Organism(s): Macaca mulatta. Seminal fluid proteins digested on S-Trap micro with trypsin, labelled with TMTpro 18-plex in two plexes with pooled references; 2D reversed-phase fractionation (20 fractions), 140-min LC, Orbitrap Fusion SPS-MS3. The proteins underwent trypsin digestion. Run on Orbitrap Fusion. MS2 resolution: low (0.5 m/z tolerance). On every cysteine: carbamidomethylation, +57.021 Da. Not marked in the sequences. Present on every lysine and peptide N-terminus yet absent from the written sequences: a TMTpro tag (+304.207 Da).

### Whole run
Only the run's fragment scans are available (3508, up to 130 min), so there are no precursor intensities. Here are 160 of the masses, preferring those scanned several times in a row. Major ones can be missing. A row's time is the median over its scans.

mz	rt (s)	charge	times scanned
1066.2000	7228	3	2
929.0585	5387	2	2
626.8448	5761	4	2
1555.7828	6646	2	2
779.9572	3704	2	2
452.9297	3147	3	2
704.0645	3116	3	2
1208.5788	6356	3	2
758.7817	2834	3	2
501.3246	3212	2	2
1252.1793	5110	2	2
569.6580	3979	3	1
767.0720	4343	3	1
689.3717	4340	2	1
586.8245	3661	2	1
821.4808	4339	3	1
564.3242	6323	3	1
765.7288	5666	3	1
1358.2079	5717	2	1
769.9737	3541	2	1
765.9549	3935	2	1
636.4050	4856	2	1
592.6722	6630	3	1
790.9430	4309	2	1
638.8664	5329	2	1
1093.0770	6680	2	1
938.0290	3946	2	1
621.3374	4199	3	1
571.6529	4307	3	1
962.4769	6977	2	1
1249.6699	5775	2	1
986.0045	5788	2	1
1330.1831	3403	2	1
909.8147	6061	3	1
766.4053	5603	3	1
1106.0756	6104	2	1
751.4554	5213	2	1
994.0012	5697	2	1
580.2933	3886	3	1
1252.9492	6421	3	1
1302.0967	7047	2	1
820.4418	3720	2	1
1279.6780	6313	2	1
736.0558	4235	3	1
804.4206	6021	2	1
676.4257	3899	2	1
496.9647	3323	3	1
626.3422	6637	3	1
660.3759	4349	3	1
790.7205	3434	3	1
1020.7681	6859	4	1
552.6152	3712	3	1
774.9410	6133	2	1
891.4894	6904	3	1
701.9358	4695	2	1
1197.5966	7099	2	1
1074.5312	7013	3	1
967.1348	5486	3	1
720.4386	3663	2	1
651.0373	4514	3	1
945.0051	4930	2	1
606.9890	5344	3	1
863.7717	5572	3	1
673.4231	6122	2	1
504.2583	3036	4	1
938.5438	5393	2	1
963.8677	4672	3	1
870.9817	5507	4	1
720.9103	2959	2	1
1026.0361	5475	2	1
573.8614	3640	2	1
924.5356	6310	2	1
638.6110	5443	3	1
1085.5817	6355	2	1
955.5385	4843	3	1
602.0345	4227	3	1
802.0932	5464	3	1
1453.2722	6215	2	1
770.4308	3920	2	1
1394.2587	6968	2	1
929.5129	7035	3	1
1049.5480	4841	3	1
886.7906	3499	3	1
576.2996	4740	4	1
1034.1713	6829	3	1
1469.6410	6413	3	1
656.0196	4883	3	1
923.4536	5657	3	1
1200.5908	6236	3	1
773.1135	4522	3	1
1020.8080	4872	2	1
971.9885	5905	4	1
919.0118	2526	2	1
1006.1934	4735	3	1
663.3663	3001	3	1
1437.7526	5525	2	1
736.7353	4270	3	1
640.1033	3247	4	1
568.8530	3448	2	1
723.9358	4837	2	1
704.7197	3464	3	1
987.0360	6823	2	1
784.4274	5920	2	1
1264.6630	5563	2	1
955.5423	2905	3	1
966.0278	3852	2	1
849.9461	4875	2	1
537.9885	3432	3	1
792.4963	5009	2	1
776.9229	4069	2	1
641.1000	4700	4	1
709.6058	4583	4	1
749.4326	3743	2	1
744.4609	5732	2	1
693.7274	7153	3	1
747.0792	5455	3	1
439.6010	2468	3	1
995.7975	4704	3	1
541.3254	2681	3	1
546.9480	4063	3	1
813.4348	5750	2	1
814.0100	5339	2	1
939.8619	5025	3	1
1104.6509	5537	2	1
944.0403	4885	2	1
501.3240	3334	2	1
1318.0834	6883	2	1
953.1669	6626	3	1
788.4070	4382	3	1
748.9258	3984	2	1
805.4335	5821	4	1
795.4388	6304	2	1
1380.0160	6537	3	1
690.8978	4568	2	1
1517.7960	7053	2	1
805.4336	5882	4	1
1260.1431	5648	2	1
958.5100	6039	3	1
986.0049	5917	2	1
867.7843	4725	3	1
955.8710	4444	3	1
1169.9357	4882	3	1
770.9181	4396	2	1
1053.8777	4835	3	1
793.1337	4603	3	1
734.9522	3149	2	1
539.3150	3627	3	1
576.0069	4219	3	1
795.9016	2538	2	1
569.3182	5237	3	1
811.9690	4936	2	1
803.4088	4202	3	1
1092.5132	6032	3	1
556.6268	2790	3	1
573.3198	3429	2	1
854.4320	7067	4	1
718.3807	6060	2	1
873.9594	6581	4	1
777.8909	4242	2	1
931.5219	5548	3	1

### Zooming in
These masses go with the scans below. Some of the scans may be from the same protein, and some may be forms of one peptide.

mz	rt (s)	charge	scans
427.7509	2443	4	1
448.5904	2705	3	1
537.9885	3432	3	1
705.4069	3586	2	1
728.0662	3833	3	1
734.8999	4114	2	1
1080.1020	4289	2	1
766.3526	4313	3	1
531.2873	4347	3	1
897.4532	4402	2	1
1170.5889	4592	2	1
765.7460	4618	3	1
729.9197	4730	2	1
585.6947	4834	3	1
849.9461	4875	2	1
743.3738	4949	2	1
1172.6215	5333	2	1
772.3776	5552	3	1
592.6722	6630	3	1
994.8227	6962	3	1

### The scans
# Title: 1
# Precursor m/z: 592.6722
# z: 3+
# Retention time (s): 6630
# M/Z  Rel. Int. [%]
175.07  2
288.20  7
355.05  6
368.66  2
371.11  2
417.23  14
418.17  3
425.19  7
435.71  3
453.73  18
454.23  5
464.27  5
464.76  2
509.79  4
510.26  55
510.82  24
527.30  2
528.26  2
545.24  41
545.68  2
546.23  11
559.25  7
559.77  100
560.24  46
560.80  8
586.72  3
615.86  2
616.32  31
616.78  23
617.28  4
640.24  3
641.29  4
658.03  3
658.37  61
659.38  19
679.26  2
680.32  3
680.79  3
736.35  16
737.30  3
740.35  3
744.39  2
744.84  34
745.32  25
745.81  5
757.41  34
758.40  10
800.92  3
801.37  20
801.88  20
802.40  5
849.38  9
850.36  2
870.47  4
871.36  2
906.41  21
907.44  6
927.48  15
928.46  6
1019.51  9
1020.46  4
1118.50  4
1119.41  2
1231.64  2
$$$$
Marked peaks: y1 at 175.07, y2 at 288.20, y3 at 417.23, y4 at 545.24, y5 at 658.37, y6 at 757.41, y7 at 870.47, y7 2+ at 435.71, y8 at 927.48, y8 2+ at 464.27, b3 at 679.26, b4 at 736.35, b5 at 849.38, b6 at 906.41, b6 2+ at 453.73, b7 at 1019.51, b7 2+ at 510.26, b8 at 1118.50, b8 2+ at 559.77, b9 at 1231.64, b9 2+ at 616.32, b10 2+ at 680.32, b11 2+ at 744.84, b12 2+ at 801.37, y4-H2O at 527.30, y5-H2O at 640.24, y5-NH3 at 641.29, y6-NH3 at 740.35, y3 iso1 at 418.17, y5 iso1 at 659.38, b4 iso1 at 737.30, y6 iso1 at 758.40, b5 iso1 at 850.36, y7 iso1 at 871.36, b6 iso1 at 907.44, y8 iso1 at 928.46, b7 iso1 at 1020.46, b8 iso1 at 1119.41
Interpretation: MDQGLGLVLQELR (99%)

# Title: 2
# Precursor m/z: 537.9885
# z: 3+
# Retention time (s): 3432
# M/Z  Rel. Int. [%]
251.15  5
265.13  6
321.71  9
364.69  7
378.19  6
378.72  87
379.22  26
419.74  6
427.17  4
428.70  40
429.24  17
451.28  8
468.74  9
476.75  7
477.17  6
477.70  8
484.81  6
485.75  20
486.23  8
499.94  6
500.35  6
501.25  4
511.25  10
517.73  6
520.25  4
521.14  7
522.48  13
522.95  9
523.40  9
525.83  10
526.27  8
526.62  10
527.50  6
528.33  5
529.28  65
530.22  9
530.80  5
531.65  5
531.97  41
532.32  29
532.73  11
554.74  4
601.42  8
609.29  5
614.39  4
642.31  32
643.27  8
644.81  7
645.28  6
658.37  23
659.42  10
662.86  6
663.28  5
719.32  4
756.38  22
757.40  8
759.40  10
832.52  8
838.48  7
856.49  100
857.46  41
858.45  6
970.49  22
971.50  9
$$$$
Marked peaks: y4 at 500.35, y5 at 601.42, y6 at 658.37, y7 at 759.40, y8 at 856.49, y8 2+ at 428.70, y9 at 970.49, y9 2+ at 485.75, b2 at 529.28, b2 2+ at 265.13, b3 at 642.31, b3 2+ at 321.71, b4 at 756.38, b4 2+ at 378.72, b5 2+ at 427.17, b6 2+ at 477.70, b10 2+ at 662.86, b11 2+ at 719.32, y8-H2O at 838.48, b2-H2O at 511.25, b6-H2O 2+ at 468.74, a3 at 614.39, p-H2O 3+ at 531.97, b2 iso1 at 530.22, b3 iso1 at 643.27, y6 iso1 at 659.42, b4 iso1 at 757.40, y8 iso1 at 857.46, y9 iso1 at 971.50
Interpretation: SHINPTGTVLLR (99%)

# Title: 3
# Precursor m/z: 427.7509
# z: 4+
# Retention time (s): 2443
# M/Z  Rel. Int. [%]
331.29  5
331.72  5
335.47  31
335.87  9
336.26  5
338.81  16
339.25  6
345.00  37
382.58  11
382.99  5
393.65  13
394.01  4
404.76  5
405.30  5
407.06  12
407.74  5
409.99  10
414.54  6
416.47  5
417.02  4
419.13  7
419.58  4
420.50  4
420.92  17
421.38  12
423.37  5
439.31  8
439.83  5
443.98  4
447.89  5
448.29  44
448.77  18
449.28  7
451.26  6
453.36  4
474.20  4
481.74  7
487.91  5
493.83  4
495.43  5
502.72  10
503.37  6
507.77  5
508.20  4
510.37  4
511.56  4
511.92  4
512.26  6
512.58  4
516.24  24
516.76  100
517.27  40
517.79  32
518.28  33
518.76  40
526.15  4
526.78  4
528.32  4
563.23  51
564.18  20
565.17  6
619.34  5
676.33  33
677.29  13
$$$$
Marked peaks: y3 at 448.29, y4 at 563.23, y5 at 676.33, y5 2+ at 338.81, y6 2+ at 407.06, b4 2+ at 516.76, b4 3+ at 345.00, y4 iso1 at 564.18, y5 iso1 at 677.29
Interpretation: KASHLDCIR (95%)

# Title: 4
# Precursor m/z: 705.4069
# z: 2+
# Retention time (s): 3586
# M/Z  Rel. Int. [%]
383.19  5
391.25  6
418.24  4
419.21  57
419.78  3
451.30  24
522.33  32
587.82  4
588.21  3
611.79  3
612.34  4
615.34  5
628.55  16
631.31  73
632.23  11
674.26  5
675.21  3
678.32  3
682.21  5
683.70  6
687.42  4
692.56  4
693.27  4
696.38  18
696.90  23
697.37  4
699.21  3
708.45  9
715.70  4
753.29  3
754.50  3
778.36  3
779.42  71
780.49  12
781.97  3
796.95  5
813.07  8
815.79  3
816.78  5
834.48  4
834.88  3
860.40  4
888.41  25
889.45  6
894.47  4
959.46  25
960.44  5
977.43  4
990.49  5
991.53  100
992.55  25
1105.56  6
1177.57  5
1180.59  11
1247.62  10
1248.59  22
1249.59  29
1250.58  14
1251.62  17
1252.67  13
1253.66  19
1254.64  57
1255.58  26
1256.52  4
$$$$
Marked peaks: y1 at 451.30, y2 at 522.33, y3 at 708.45, y4 at 779.42, y5 at 894.47, y6 at 991.53, b1 at 419.21, b3 at 631.31, b5 at 888.41, b6 at 959.46, a1 at 391.25, a5 at 860.40, p-H2O 2+ at 696.38, b3 iso1 at 632.23, y4 iso1 at 780.49, b5 iso1 at 889.45, b6 iso1 at 960.44, y6 iso1 at 992.55
Interpretation: NPDAWAK (99%)

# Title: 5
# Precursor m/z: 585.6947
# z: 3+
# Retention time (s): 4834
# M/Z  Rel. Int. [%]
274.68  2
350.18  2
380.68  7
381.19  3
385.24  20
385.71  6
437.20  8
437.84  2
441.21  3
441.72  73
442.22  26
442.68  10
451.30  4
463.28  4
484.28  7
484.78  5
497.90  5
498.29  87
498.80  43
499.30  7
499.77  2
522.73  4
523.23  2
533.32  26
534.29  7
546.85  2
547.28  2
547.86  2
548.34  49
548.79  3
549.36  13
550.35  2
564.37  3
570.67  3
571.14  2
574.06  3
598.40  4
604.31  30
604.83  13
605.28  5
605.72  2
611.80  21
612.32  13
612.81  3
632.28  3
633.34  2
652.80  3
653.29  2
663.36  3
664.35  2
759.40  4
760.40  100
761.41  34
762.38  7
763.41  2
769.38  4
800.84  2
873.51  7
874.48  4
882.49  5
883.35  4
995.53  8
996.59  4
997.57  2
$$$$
Marked peaks: y1 at 451.30, y2 at 548.34, y3 at 663.36, y4 at 760.40, y4 2+ at 380.68, y5 at 873.51, y5 2+ at 437.20, y8 2+ at 611.80, b2 at 533.32, b3 at 632.28, b4 at 769.38, b4 2+ at 385.24, b5 at 882.49, b5 2+ at 441.72, b6 at 995.53, b6 2+ at 498.29, b8 2+ at 604.83, b9 2+ at 652.80, b2 iso1 at 534.29, y3 iso1 at 664.35, y4 iso1 at 761.41, y5 iso1 at 874.48, b6 iso1 at 996.59
Interpretation: IDVHLLPDPK (99%)

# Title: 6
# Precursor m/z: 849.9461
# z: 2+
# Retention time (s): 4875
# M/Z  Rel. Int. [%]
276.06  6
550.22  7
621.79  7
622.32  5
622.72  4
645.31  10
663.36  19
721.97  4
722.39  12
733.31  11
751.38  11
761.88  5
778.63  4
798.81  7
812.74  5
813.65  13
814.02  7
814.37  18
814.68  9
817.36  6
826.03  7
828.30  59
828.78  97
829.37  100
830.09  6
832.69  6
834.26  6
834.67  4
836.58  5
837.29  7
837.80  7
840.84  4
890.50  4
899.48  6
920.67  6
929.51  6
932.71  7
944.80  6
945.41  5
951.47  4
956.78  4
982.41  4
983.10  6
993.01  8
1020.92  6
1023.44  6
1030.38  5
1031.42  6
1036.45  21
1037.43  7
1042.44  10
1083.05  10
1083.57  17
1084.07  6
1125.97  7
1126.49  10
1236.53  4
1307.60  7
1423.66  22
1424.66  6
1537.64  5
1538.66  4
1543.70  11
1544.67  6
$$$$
Marked peaks: y2 at 276.06, y9 at 1036.45, y11 at 1236.53, y12 at 1307.60, b3 at 550.22, b4 at 663.36, b11 at 1423.66, b4-H2O at 645.31, y9 iso1 at 1037.43, b11 iso1 at 1424.66
Interpretation: SASIPCFLAGDTR (90%)

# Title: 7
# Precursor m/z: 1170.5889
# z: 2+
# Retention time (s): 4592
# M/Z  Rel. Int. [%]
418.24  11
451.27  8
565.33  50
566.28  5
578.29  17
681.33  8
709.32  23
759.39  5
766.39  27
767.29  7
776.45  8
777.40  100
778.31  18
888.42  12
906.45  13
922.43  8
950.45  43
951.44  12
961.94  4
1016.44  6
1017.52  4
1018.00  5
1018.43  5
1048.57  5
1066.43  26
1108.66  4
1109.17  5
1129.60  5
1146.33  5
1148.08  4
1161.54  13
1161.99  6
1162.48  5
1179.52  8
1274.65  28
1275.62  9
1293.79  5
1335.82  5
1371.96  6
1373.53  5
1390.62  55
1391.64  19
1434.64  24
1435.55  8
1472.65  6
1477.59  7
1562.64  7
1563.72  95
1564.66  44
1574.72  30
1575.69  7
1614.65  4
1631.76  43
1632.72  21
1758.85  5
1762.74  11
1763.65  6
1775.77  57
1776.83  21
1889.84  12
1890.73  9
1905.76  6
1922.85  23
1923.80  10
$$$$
Marked peaks: y1 at 451.27, y2 at 565.33, y4 at 777.40, y5 at 906.45, y6 at 1066.43, y7 at 1179.52, y9 at 1390.62, y10 at 1477.59, y11 at 1574.72, y12 at 1631.76, y13 at 1762.74, y14 at 1922.85, y14 2+ at 961.94, b1 at 418.24, b2 at 578.29, b3 at 709.32, b4 at 766.39, b6 at 950.45, b9 at 1274.65, b10 at 1434.64, b11 at 1563.72, b13 at 1775.77, b14 at 1889.84, y4-H2O at 759.39, y5-H2O at 888.42, y6-H2O at 1048.57, y12-NH3 at 1614.65, y14-NH3 at 1905.76, b13-NH3 at 1758.85, a3 at 681.33, a6 at 922.43, y2 iso1 at 566.28, b4 iso1 at 767.29, y4 iso1 at 778.31, b6 iso1 at 951.44, y9 iso1 at 1391.64, b10 iso1 at 1435.55, b11 iso1 at 1564.66, y11 iso1 at 1575.69, y12 iso1 at 1632.72, y13 iso1 at 1763.65, b13 iso1 at 1776.83, b14 iso1 at 1890.73, y14 iso1 at 1923.80
Interpretation: LCMGPSPNLCEPN[Deamidated]NK (95%)

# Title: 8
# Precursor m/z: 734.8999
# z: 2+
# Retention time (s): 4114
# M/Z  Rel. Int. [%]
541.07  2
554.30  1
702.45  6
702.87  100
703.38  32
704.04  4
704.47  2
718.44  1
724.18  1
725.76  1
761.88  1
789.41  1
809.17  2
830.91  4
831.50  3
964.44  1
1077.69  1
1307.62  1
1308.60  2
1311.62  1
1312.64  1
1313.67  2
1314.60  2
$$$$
Marked peaks: b5 at 789.41
Interpretation: SLGNIVM[Oxidation]VCR (90%)

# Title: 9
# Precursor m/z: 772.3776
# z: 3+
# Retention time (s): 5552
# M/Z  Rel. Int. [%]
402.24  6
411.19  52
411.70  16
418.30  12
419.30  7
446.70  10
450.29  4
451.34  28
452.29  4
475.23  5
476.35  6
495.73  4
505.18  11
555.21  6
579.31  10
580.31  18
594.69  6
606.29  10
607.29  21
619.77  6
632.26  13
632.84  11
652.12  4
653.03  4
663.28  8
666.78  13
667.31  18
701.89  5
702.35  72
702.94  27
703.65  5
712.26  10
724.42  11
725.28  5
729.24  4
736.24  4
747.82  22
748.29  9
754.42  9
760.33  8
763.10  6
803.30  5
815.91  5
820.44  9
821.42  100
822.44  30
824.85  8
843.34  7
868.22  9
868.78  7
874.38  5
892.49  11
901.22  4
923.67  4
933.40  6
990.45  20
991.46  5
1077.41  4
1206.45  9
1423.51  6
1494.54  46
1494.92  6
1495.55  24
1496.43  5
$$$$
Marked peaks: y1 at 451.34, y2 at 580.31, y3 at 667.31, y4 at 724.42, y5 at 821.42, y5 2+ at 411.19, y6 at 892.49, y6 2+ at 446.70, y8 2+ at 555.21, y9 2+ at 619.77, y10 2+ at 663.28, b1 at 452.29, b4 at 843.34, b5 at 990.45, b6 at 1077.41, b7 at 1206.45, b8 2+ at 632.26, b9 at 1423.51, b9 2+ at 712.26, b10 at 1494.54, b10 2+ at 747.82, b12 2+ at 824.85, b13 2+ at 868.22, b7-H2O 2+ at 594.69, b12-H2O 2+ at 815.91, y4 iso1 at 725.28, y5 iso1 at 822.44, b5 iso1 at 991.46
Interpretation: FDEFFSEGCAPGSEK (99%)

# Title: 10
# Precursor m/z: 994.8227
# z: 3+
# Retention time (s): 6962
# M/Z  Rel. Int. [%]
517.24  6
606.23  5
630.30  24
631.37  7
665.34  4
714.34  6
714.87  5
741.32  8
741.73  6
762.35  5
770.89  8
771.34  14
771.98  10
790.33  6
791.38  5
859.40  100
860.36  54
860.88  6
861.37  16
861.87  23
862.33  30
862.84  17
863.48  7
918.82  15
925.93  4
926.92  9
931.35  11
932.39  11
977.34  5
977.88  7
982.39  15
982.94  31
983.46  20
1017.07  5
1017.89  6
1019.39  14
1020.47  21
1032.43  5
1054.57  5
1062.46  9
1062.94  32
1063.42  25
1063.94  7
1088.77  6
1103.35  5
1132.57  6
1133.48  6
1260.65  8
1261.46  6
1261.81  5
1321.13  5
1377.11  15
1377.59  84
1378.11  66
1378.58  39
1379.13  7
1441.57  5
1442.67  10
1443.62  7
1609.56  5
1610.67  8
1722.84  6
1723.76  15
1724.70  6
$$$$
Marked peaks: y6 at 665.34, y7 at 762.35, y8 at 859.40, y9 at 1019.39, y10 at 1132.57, y11 at 1260.65, b2 at 606.23, b5 at 931.35, b6 at 1032.43, b10 2+ at 741.32, b11 at 1609.56, b12 at 1722.84, b12 2+ at 862.33, b13 2+ at 925.93, b14 2+ at 982.94, b15 2+ at 1062.94, b21 2+ at 1377.59, y8 iso1 at 860.36
Interpretation: WDPEVTCSMAQIQLCPPPPQIPN (90%)

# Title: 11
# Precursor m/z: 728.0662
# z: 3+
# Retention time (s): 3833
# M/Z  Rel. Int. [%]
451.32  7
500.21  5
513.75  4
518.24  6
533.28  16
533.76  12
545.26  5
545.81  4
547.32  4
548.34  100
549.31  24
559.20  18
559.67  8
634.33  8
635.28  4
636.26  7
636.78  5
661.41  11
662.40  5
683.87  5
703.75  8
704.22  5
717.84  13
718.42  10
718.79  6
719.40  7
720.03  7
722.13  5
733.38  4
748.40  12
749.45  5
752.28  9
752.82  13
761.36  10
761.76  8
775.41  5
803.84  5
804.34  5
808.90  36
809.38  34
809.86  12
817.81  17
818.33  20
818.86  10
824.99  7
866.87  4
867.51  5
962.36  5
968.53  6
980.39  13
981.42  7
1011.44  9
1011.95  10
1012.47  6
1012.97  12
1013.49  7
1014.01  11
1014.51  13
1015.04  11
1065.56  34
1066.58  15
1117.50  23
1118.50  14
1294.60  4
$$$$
Marked peaks: y1 at 451.32, y2 at 548.34, y3 at 661.41, y4 at 748.40, y6 at 968.53, y7 at 1065.56, y7 2+ at 533.28, b3 at 634.33, b4 at 733.38, b6 at 980.39, b7 at 1117.50, b7 2+ at 559.20, b9 2+ at 636.26, b10 2+ at 717.84, b11 2+ at 761.36, b12 2+ at 818.33, b6-H2O at 962.36, b11-H2O 2+ at 752.28, b12-H2O 2+ at 808.90, y2 iso1 at 549.31, b3 iso1 at 635.28, y3 iso1 at 662.40, y4 iso1 at 749.45, b6 iso1 at 981.42, y7 iso1 at 1066.58, b7 iso1 at 1118.50
Interpretation: TVEVSCHPGYSLPK (99%)

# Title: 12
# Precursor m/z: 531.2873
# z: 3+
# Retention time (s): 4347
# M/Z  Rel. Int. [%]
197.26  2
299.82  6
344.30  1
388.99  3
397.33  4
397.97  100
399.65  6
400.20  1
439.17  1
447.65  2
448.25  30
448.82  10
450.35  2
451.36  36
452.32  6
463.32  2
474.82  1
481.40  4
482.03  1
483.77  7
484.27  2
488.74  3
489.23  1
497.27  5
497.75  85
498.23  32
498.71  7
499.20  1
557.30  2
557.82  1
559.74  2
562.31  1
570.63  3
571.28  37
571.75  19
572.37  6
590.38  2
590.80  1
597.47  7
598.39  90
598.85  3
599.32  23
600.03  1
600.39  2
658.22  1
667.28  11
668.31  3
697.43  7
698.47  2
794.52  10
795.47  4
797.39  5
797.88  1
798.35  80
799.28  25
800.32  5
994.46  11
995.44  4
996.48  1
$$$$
Marked peaks: y1 at 451.36, y2 at 598.39, y2 2+ at 299.82, y3 at 697.43, y4 at 794.52, y4 2+ at 397.97, b3 at 667.28, b4 at 798.35, b4 2+ at 399.65, b5 2+ at 448.25, b6 at 994.46, b6 2+ at 497.75, b7 2+ at 571.28, b6-H2O 2+ at 488.74, y1 iso1 at 452.32, b3 iso1 at 668.31, y3 iso1 at 698.47, y4 iso1 at 795.47, b4 iso1 at 799.28, b6 iso1 at 995.44
Interpretation: SCDMPVFK (99%)

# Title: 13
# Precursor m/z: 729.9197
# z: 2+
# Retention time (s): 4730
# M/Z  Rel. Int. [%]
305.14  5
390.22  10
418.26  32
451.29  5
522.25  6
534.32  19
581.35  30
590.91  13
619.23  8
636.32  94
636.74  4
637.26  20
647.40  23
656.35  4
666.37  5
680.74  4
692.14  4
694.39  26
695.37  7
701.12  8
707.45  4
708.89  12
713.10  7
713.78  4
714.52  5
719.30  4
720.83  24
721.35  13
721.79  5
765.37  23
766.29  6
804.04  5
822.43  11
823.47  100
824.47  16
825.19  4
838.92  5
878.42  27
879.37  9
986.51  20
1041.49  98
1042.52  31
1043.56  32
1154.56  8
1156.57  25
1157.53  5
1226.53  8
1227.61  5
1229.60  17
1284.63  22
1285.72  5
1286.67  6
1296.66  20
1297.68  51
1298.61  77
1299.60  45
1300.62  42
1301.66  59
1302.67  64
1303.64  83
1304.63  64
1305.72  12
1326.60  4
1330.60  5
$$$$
Marked peaks: y5 at 636.32, y6 at 765.37, y7 at 878.42, y8 at 1041.49, b1 at 418.26, b2 at 581.35, b3 at 694.39, b4 at 823.47, b5 at 986.51, b6 at 1043.56, b7 at 1156.57, b8 at 1284.63, y5-NH3 at 619.23, a1 at 390.22, a3 at 666.37, p-H2O 2+ at 720.83, b3 iso1 at 695.37, y6 iso1 at 766.29, b4 iso1 at 824.47, y7 iso1 at 879.37, y8 iso1 at 1042.52, b7 iso1 at 1157.53, b8 iso1 at 1285.72
Interpretation: LYIEYGIQR (99%)

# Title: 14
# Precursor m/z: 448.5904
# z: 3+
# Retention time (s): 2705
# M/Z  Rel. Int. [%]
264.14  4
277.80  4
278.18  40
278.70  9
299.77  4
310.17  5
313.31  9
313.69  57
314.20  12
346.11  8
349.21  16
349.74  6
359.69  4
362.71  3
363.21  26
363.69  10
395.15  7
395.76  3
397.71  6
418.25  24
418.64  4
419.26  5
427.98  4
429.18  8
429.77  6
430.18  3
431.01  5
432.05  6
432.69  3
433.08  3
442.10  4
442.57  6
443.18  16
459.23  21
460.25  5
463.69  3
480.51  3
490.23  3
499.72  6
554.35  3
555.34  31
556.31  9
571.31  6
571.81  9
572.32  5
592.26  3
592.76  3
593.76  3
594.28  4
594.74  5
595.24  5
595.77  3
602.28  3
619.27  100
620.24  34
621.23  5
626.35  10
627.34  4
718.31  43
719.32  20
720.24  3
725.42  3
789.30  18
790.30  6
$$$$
Marked peaks: y3 at 346.11, y4 at 459.23, y5 at 619.27, y6 at 718.31, y6 2+ at 359.69, y7 at 789.30, y7 2+ at 395.15, y8 2+ at 463.69, b1 at 418.25, b2 at 555.34, b2 2+ at 278.18, b3 at 626.35, b3 2+ at 313.69, b4 at 725.42, b4 2+ at 363.21, b5 2+ at 443.18, b6 2+ at 499.72, y4 iso1 at 460.25, b2 iso1 at 556.31, y5 iso1 at 620.24, b3 iso1 at 627.34, y6 iso1 at 719.32, y7 iso1 at 790.30
Interpretation: LHAVCINGR (99%)

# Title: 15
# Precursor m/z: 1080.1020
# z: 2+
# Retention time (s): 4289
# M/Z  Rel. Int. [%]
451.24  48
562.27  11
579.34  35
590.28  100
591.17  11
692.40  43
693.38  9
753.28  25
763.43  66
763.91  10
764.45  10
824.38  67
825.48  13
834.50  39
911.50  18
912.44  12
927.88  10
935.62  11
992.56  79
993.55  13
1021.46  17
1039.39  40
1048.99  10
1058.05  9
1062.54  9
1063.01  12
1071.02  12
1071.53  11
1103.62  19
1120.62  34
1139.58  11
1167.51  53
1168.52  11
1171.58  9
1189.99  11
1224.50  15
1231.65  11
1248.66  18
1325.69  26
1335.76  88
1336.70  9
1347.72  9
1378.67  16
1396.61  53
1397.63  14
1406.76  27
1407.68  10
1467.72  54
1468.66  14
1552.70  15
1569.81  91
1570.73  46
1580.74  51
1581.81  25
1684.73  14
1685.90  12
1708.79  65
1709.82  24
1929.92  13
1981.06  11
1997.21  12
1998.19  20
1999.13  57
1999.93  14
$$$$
Marked peaks: y1 at 451.24, y2 at 579.34, y3 at 692.40, y4 at 763.43, y5 at 834.50, y6 at 935.62, y7 at 992.56, y8 at 1120.62, y9 at 1248.66, y10 at 1335.76, y11 at 1406.76, y12 at 1569.81, y13 at 1684.73, b3 at 590.28, b4 at 753.28, b5 at 824.38, b6 at 911.50, b7 at 1039.39, b8 at 1167.51, b9 at 1224.50, b10 at 1325.69, b11 at 1396.61, b12 at 1467.72, b13 at 1580.74, b14 at 1708.79, y8-NH3 at 1103.62, y9-NH3 at 1231.65, b7-H2O at 1021.46, b11-H2O at 1378.67, a8 at 1139.58, a3 or y2-NH3 at 562.27, y12-NH3 or a13 at 1552.70, p-H2O 2+ at 1071.02, b3 iso1 at 591.17, y3 iso1 at 693.38, b5 iso1 at 825.48, b6 iso1 at 912.44, y7 iso1 at 993.55, b8 iso1 at 1168.52, y10 iso1 at 1336.70, b11 iso1 at 1397.63, y11 iso1 at 1407.68, b12 iso1 at 1468.66, y12 iso1 at 1570.73, b13 iso1 at 1581.81, y13 iso1 at 1685.90, b14 iso1 at 1709.82
Interpretation: GLDYASQQGTAALQK (99%)

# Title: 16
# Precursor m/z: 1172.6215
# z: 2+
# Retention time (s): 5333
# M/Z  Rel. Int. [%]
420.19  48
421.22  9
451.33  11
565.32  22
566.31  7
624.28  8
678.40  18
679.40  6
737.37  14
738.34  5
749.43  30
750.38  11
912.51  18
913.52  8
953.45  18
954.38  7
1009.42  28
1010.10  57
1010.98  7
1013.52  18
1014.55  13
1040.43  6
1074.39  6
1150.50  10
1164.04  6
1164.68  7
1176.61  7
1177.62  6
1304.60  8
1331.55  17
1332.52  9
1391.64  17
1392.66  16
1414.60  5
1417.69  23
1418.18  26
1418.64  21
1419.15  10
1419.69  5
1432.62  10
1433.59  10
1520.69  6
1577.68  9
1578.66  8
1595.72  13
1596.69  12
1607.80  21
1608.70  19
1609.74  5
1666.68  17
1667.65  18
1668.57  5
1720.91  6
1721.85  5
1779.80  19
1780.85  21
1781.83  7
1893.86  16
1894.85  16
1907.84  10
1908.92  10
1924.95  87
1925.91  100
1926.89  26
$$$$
Marked peaks: y1 at 451.33, y2 at 565.32, y3 at 678.40, y4 at 749.43, y5 at 912.51, y6 at 1013.52, y7 at 1176.61, y8 at 1304.60, y9 at 1391.64, y10 at 1520.69, y11 at 1607.80, y12 at 1720.91, y14 at 1924.95, b1 at 420.19, b3 at 624.28, b4 at 737.37, b6 at 953.45, b7 at 1040.43, b9 at 1331.55, b10 at 1432.62, b11 at 1595.72, b12 at 1666.68, b13 at 1779.80, b14 at 1893.86, y14-NH3 at 1907.84, b8-H2O at 1150.50, b10-H2O at 1414.60, b11-H2O at 1577.68, b1 iso1 at 421.22, y2 iso1 at 566.31, y3 iso1 at 679.40, b4 iso1 at 738.34, y4 iso1 at 750.38, y5 iso1 at 913.52, b6 iso1 at 954.38, y6 iso1 at 1014.55, y7 iso1 at 1177.62, b9 iso1 at 1332.52, y9 iso1 at 1392.66, b10 iso1 at 1433.59, b11 iso1 at 1596.69, y11 iso1 at 1608.70, b12 iso1 at 1667.65, y12 iso1 at 1721.85, b13 iso1 at 1780.85, b14 iso1 at 1894.85, y14-NH3 iso1 at 1908.92, y14 iso1 at 1925.91
Interpretation: N[Deamidated]GFISESQYTYALNK (98%)

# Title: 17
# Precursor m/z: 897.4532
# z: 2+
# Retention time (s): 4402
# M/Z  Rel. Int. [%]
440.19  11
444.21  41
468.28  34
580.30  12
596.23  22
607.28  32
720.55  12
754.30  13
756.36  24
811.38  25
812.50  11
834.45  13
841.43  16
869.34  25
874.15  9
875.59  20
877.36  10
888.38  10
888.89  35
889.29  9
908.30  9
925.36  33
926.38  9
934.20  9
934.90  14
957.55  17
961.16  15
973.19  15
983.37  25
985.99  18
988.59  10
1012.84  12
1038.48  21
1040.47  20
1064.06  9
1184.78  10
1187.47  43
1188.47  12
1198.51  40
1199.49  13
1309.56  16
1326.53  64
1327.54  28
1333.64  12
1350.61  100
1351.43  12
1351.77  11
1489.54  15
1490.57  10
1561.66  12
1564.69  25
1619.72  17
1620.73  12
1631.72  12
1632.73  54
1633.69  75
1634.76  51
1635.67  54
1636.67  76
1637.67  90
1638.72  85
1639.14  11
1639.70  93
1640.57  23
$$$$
Marked peaks: y4 at 444.21, y5 at 607.28, y6 at 754.30, y7 at 811.38, y8 at 925.36, y9 at 1038.48, y10 at 1198.51, y11 at 1326.53, b1 at 468.28, b2 at 596.23, b3 at 756.36, b4 at 869.34, b5 at 983.37, b6 at 1040.47, b7 at 1187.47, b8 at 1350.61, b11 at 1619.72, y11-NH3 at 1309.56, b8-NH3 at 1333.64, a1 at 440.19, a4 at 841.43, p-H2O 2+ at 888.89, y7 iso1 at 812.50, y8 iso1 at 926.38, b7 iso1 at 1188.47, y10 iso1 at 1199.49, y11 iso1 at 1327.54, b8 iso1 at 1351.43, b11 iso1 at 1620.73
Interpretation: YQCINGFYPATR (99%)

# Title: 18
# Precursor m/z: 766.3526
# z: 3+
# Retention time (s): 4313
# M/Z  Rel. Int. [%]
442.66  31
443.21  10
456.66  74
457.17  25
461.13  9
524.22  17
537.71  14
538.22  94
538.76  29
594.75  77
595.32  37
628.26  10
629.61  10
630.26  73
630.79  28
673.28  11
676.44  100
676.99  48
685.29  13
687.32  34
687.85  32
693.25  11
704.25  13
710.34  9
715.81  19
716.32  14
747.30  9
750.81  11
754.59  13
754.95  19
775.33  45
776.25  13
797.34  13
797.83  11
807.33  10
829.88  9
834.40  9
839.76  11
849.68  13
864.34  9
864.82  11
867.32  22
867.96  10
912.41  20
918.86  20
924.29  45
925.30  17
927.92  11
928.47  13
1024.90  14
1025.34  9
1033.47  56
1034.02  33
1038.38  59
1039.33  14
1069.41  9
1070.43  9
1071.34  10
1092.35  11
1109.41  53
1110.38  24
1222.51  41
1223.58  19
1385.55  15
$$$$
Marked peaks: y4 at 461.13, y6 at 704.25, y7 at 867.32, y8 at 924.29, y9 at 1038.38, y10 at 1109.41, y11 at 1222.51, y12 at 1385.55, y12 2+ at 693.25, b2 at 628.26, b3 at 775.33, b4 at 912.41, b4 2+ at 456.66, b5 2+ at 538.22, b6 2+ at 594.75, b7 2+ at 630.26, b8 2+ at 687.32, b9 2+ at 715.81, b10 2+ at 797.34, b12 2+ at 918.86, b14 2+ at 1033.47, y4-H2O at 443.21, y10-NH3 at 1092.35, a3 at 747.30, b3 iso1 at 776.25, y8 iso1 at 925.30, y9 iso1 at 1039.33, y10 iso1 at 1110.38, y11 iso1 at 1223.58
Interpretation: CYFHYLANGYNENN[Deamidated]GR (95%)

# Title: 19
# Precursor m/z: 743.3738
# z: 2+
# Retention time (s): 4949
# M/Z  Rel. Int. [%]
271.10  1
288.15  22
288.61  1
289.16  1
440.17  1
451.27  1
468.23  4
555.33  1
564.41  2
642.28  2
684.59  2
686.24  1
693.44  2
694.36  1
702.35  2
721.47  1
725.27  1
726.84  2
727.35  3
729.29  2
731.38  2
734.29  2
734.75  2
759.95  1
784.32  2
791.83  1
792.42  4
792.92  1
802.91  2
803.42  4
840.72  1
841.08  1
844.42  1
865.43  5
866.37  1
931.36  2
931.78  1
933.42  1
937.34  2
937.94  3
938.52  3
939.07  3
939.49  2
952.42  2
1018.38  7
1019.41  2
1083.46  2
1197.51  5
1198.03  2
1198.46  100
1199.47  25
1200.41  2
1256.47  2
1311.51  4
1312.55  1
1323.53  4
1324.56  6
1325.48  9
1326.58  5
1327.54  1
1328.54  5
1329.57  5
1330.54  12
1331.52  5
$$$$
Marked peaks: y2 at 288.15, y8 at 1018.38, b1 at 468.23, b3 at 702.35, b4 at 865.43, b5 at 952.42, b6 at 1083.46, b7 at 1198.46, b8 at 1311.51, p-H2O 2+ at 734.29, b4 iso1 at 866.37, y8 iso1 at 1019.41, b7 iso1 at 1199.47, b8 iso1 at 1312.55
Interpretation: YSFYSMDIR (99%)

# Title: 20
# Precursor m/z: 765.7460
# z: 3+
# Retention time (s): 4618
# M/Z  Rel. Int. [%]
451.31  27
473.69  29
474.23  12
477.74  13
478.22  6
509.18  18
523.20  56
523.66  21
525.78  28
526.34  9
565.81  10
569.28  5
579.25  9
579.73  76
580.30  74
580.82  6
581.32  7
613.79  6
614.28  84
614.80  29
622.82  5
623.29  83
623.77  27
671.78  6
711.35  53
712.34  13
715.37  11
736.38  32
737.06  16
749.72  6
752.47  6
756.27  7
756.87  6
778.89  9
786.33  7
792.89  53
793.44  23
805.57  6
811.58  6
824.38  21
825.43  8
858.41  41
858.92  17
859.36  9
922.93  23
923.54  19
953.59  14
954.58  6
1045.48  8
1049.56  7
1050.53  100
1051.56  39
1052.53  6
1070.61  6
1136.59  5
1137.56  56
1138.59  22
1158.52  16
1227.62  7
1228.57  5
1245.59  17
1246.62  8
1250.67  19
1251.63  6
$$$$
Marked peaks: y1 at 451.31, y2 at 580.30, y3 at 711.35, y4 at 824.38, y5 at 953.59, y6 at 1050.53, y6 2+ at 525.78, y7 at 1137.56, y7 2+ at 569.28, y8 at 1250.67, b3 at 715.37, b4 at 786.33, b5 2+ at 473.69, b6 at 1045.48, b6 2+ at 523.20, b7 at 1158.52, b7 2+ at 579.73, b8 at 1245.59, b8 2+ at 623.29, b9 2+ at 671.78, b10 2+ at 736.38, b11 2+ at 792.89, b12 2+ at 858.41, b13 2+ at 922.93, b8-H2O at 1227.62, b8-H2O 2+ at 614.28, y3 iso1 at 712.34, y4 iso1 at 825.43, y5 iso1 at 954.58, y6 iso1 at 1051.56, y7 iso1 at 1138.59, b8-H2O iso1 at 1228.57, b8 iso1 at 1246.62, y8 iso1 at 1251.63
Interpretation: CLHACVISPEIMEK (99%)

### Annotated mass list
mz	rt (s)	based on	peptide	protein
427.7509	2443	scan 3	KASHLDCIR	Serotransferrin (F7DHR8)
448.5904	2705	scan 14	LHAVCINGR	CFH
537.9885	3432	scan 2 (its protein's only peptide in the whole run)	SHINPTGTVLLR	GLA (rests on one peptide)
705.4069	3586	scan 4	NPDAWAK	Serotransferrin (F7DHR8)
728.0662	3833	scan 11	TVEVSCHPGYSLPK	CFH
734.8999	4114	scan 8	SLGNIVM[Oxidation]VCR	CFH
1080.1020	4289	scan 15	GLDYASQQGTAALQK	BPI
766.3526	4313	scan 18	CYFHYLANGYNENN[Deamidated]GR	CFH
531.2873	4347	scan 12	SCDMPVFK	CFH
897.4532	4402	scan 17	YQCINGFYPATR	CFH
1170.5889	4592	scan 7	LCMGPSPNLCEPN[Deamidated]NK	Serotransferrin (F7DHR8)
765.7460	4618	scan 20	CLHACVISPEIMEK	CFH
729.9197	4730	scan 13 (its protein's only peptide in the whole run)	LYIEYGIQR	IL1RAP (rests on one peptide)
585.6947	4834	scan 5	IDVHLLPDPK	CFH
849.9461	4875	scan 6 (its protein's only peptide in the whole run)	SASIPCFLAGDTR	Myeloperoxidase (G7NHS0) (rests on one peptide)
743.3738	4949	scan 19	YSFYSMDIR	BPI
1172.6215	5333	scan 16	N[Deamidated]GFISESQYTYALNK	CFH
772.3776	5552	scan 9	FDEFFSEGCAPGSEK	Serotransferrin (F7DHR8)
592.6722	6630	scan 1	MDQGLGLVLQELR	SGSH
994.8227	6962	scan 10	WDPEVTCSMAQIQLCPPPPQIPN	CFH

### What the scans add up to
- Scans 3, 4, 7 and 9: 4 peptides of Serotransferrin (TF, F7DHR8). These scans cover residues 61-69, 495-509, 516-530 and 565-571 of its 698 residues.
- Scans 5, 8, 10, 11, 12, 14, 16, 17, 18 and 20: 10 peptides of Complement factor H (CFH, H9H3P6). These scans cover residues 58-67, 292-303, 389-404, 411-424, 457-471, 508-515, 574-583, 788-819 and 1163-1176 of its 1235 residues.
- Scans 15 and 19: 2 peptides of Bactericidal permeability-increasing protein (BPI, F6TIW3). These scans cover residues 139-153 and 177-185 of its 582 residues.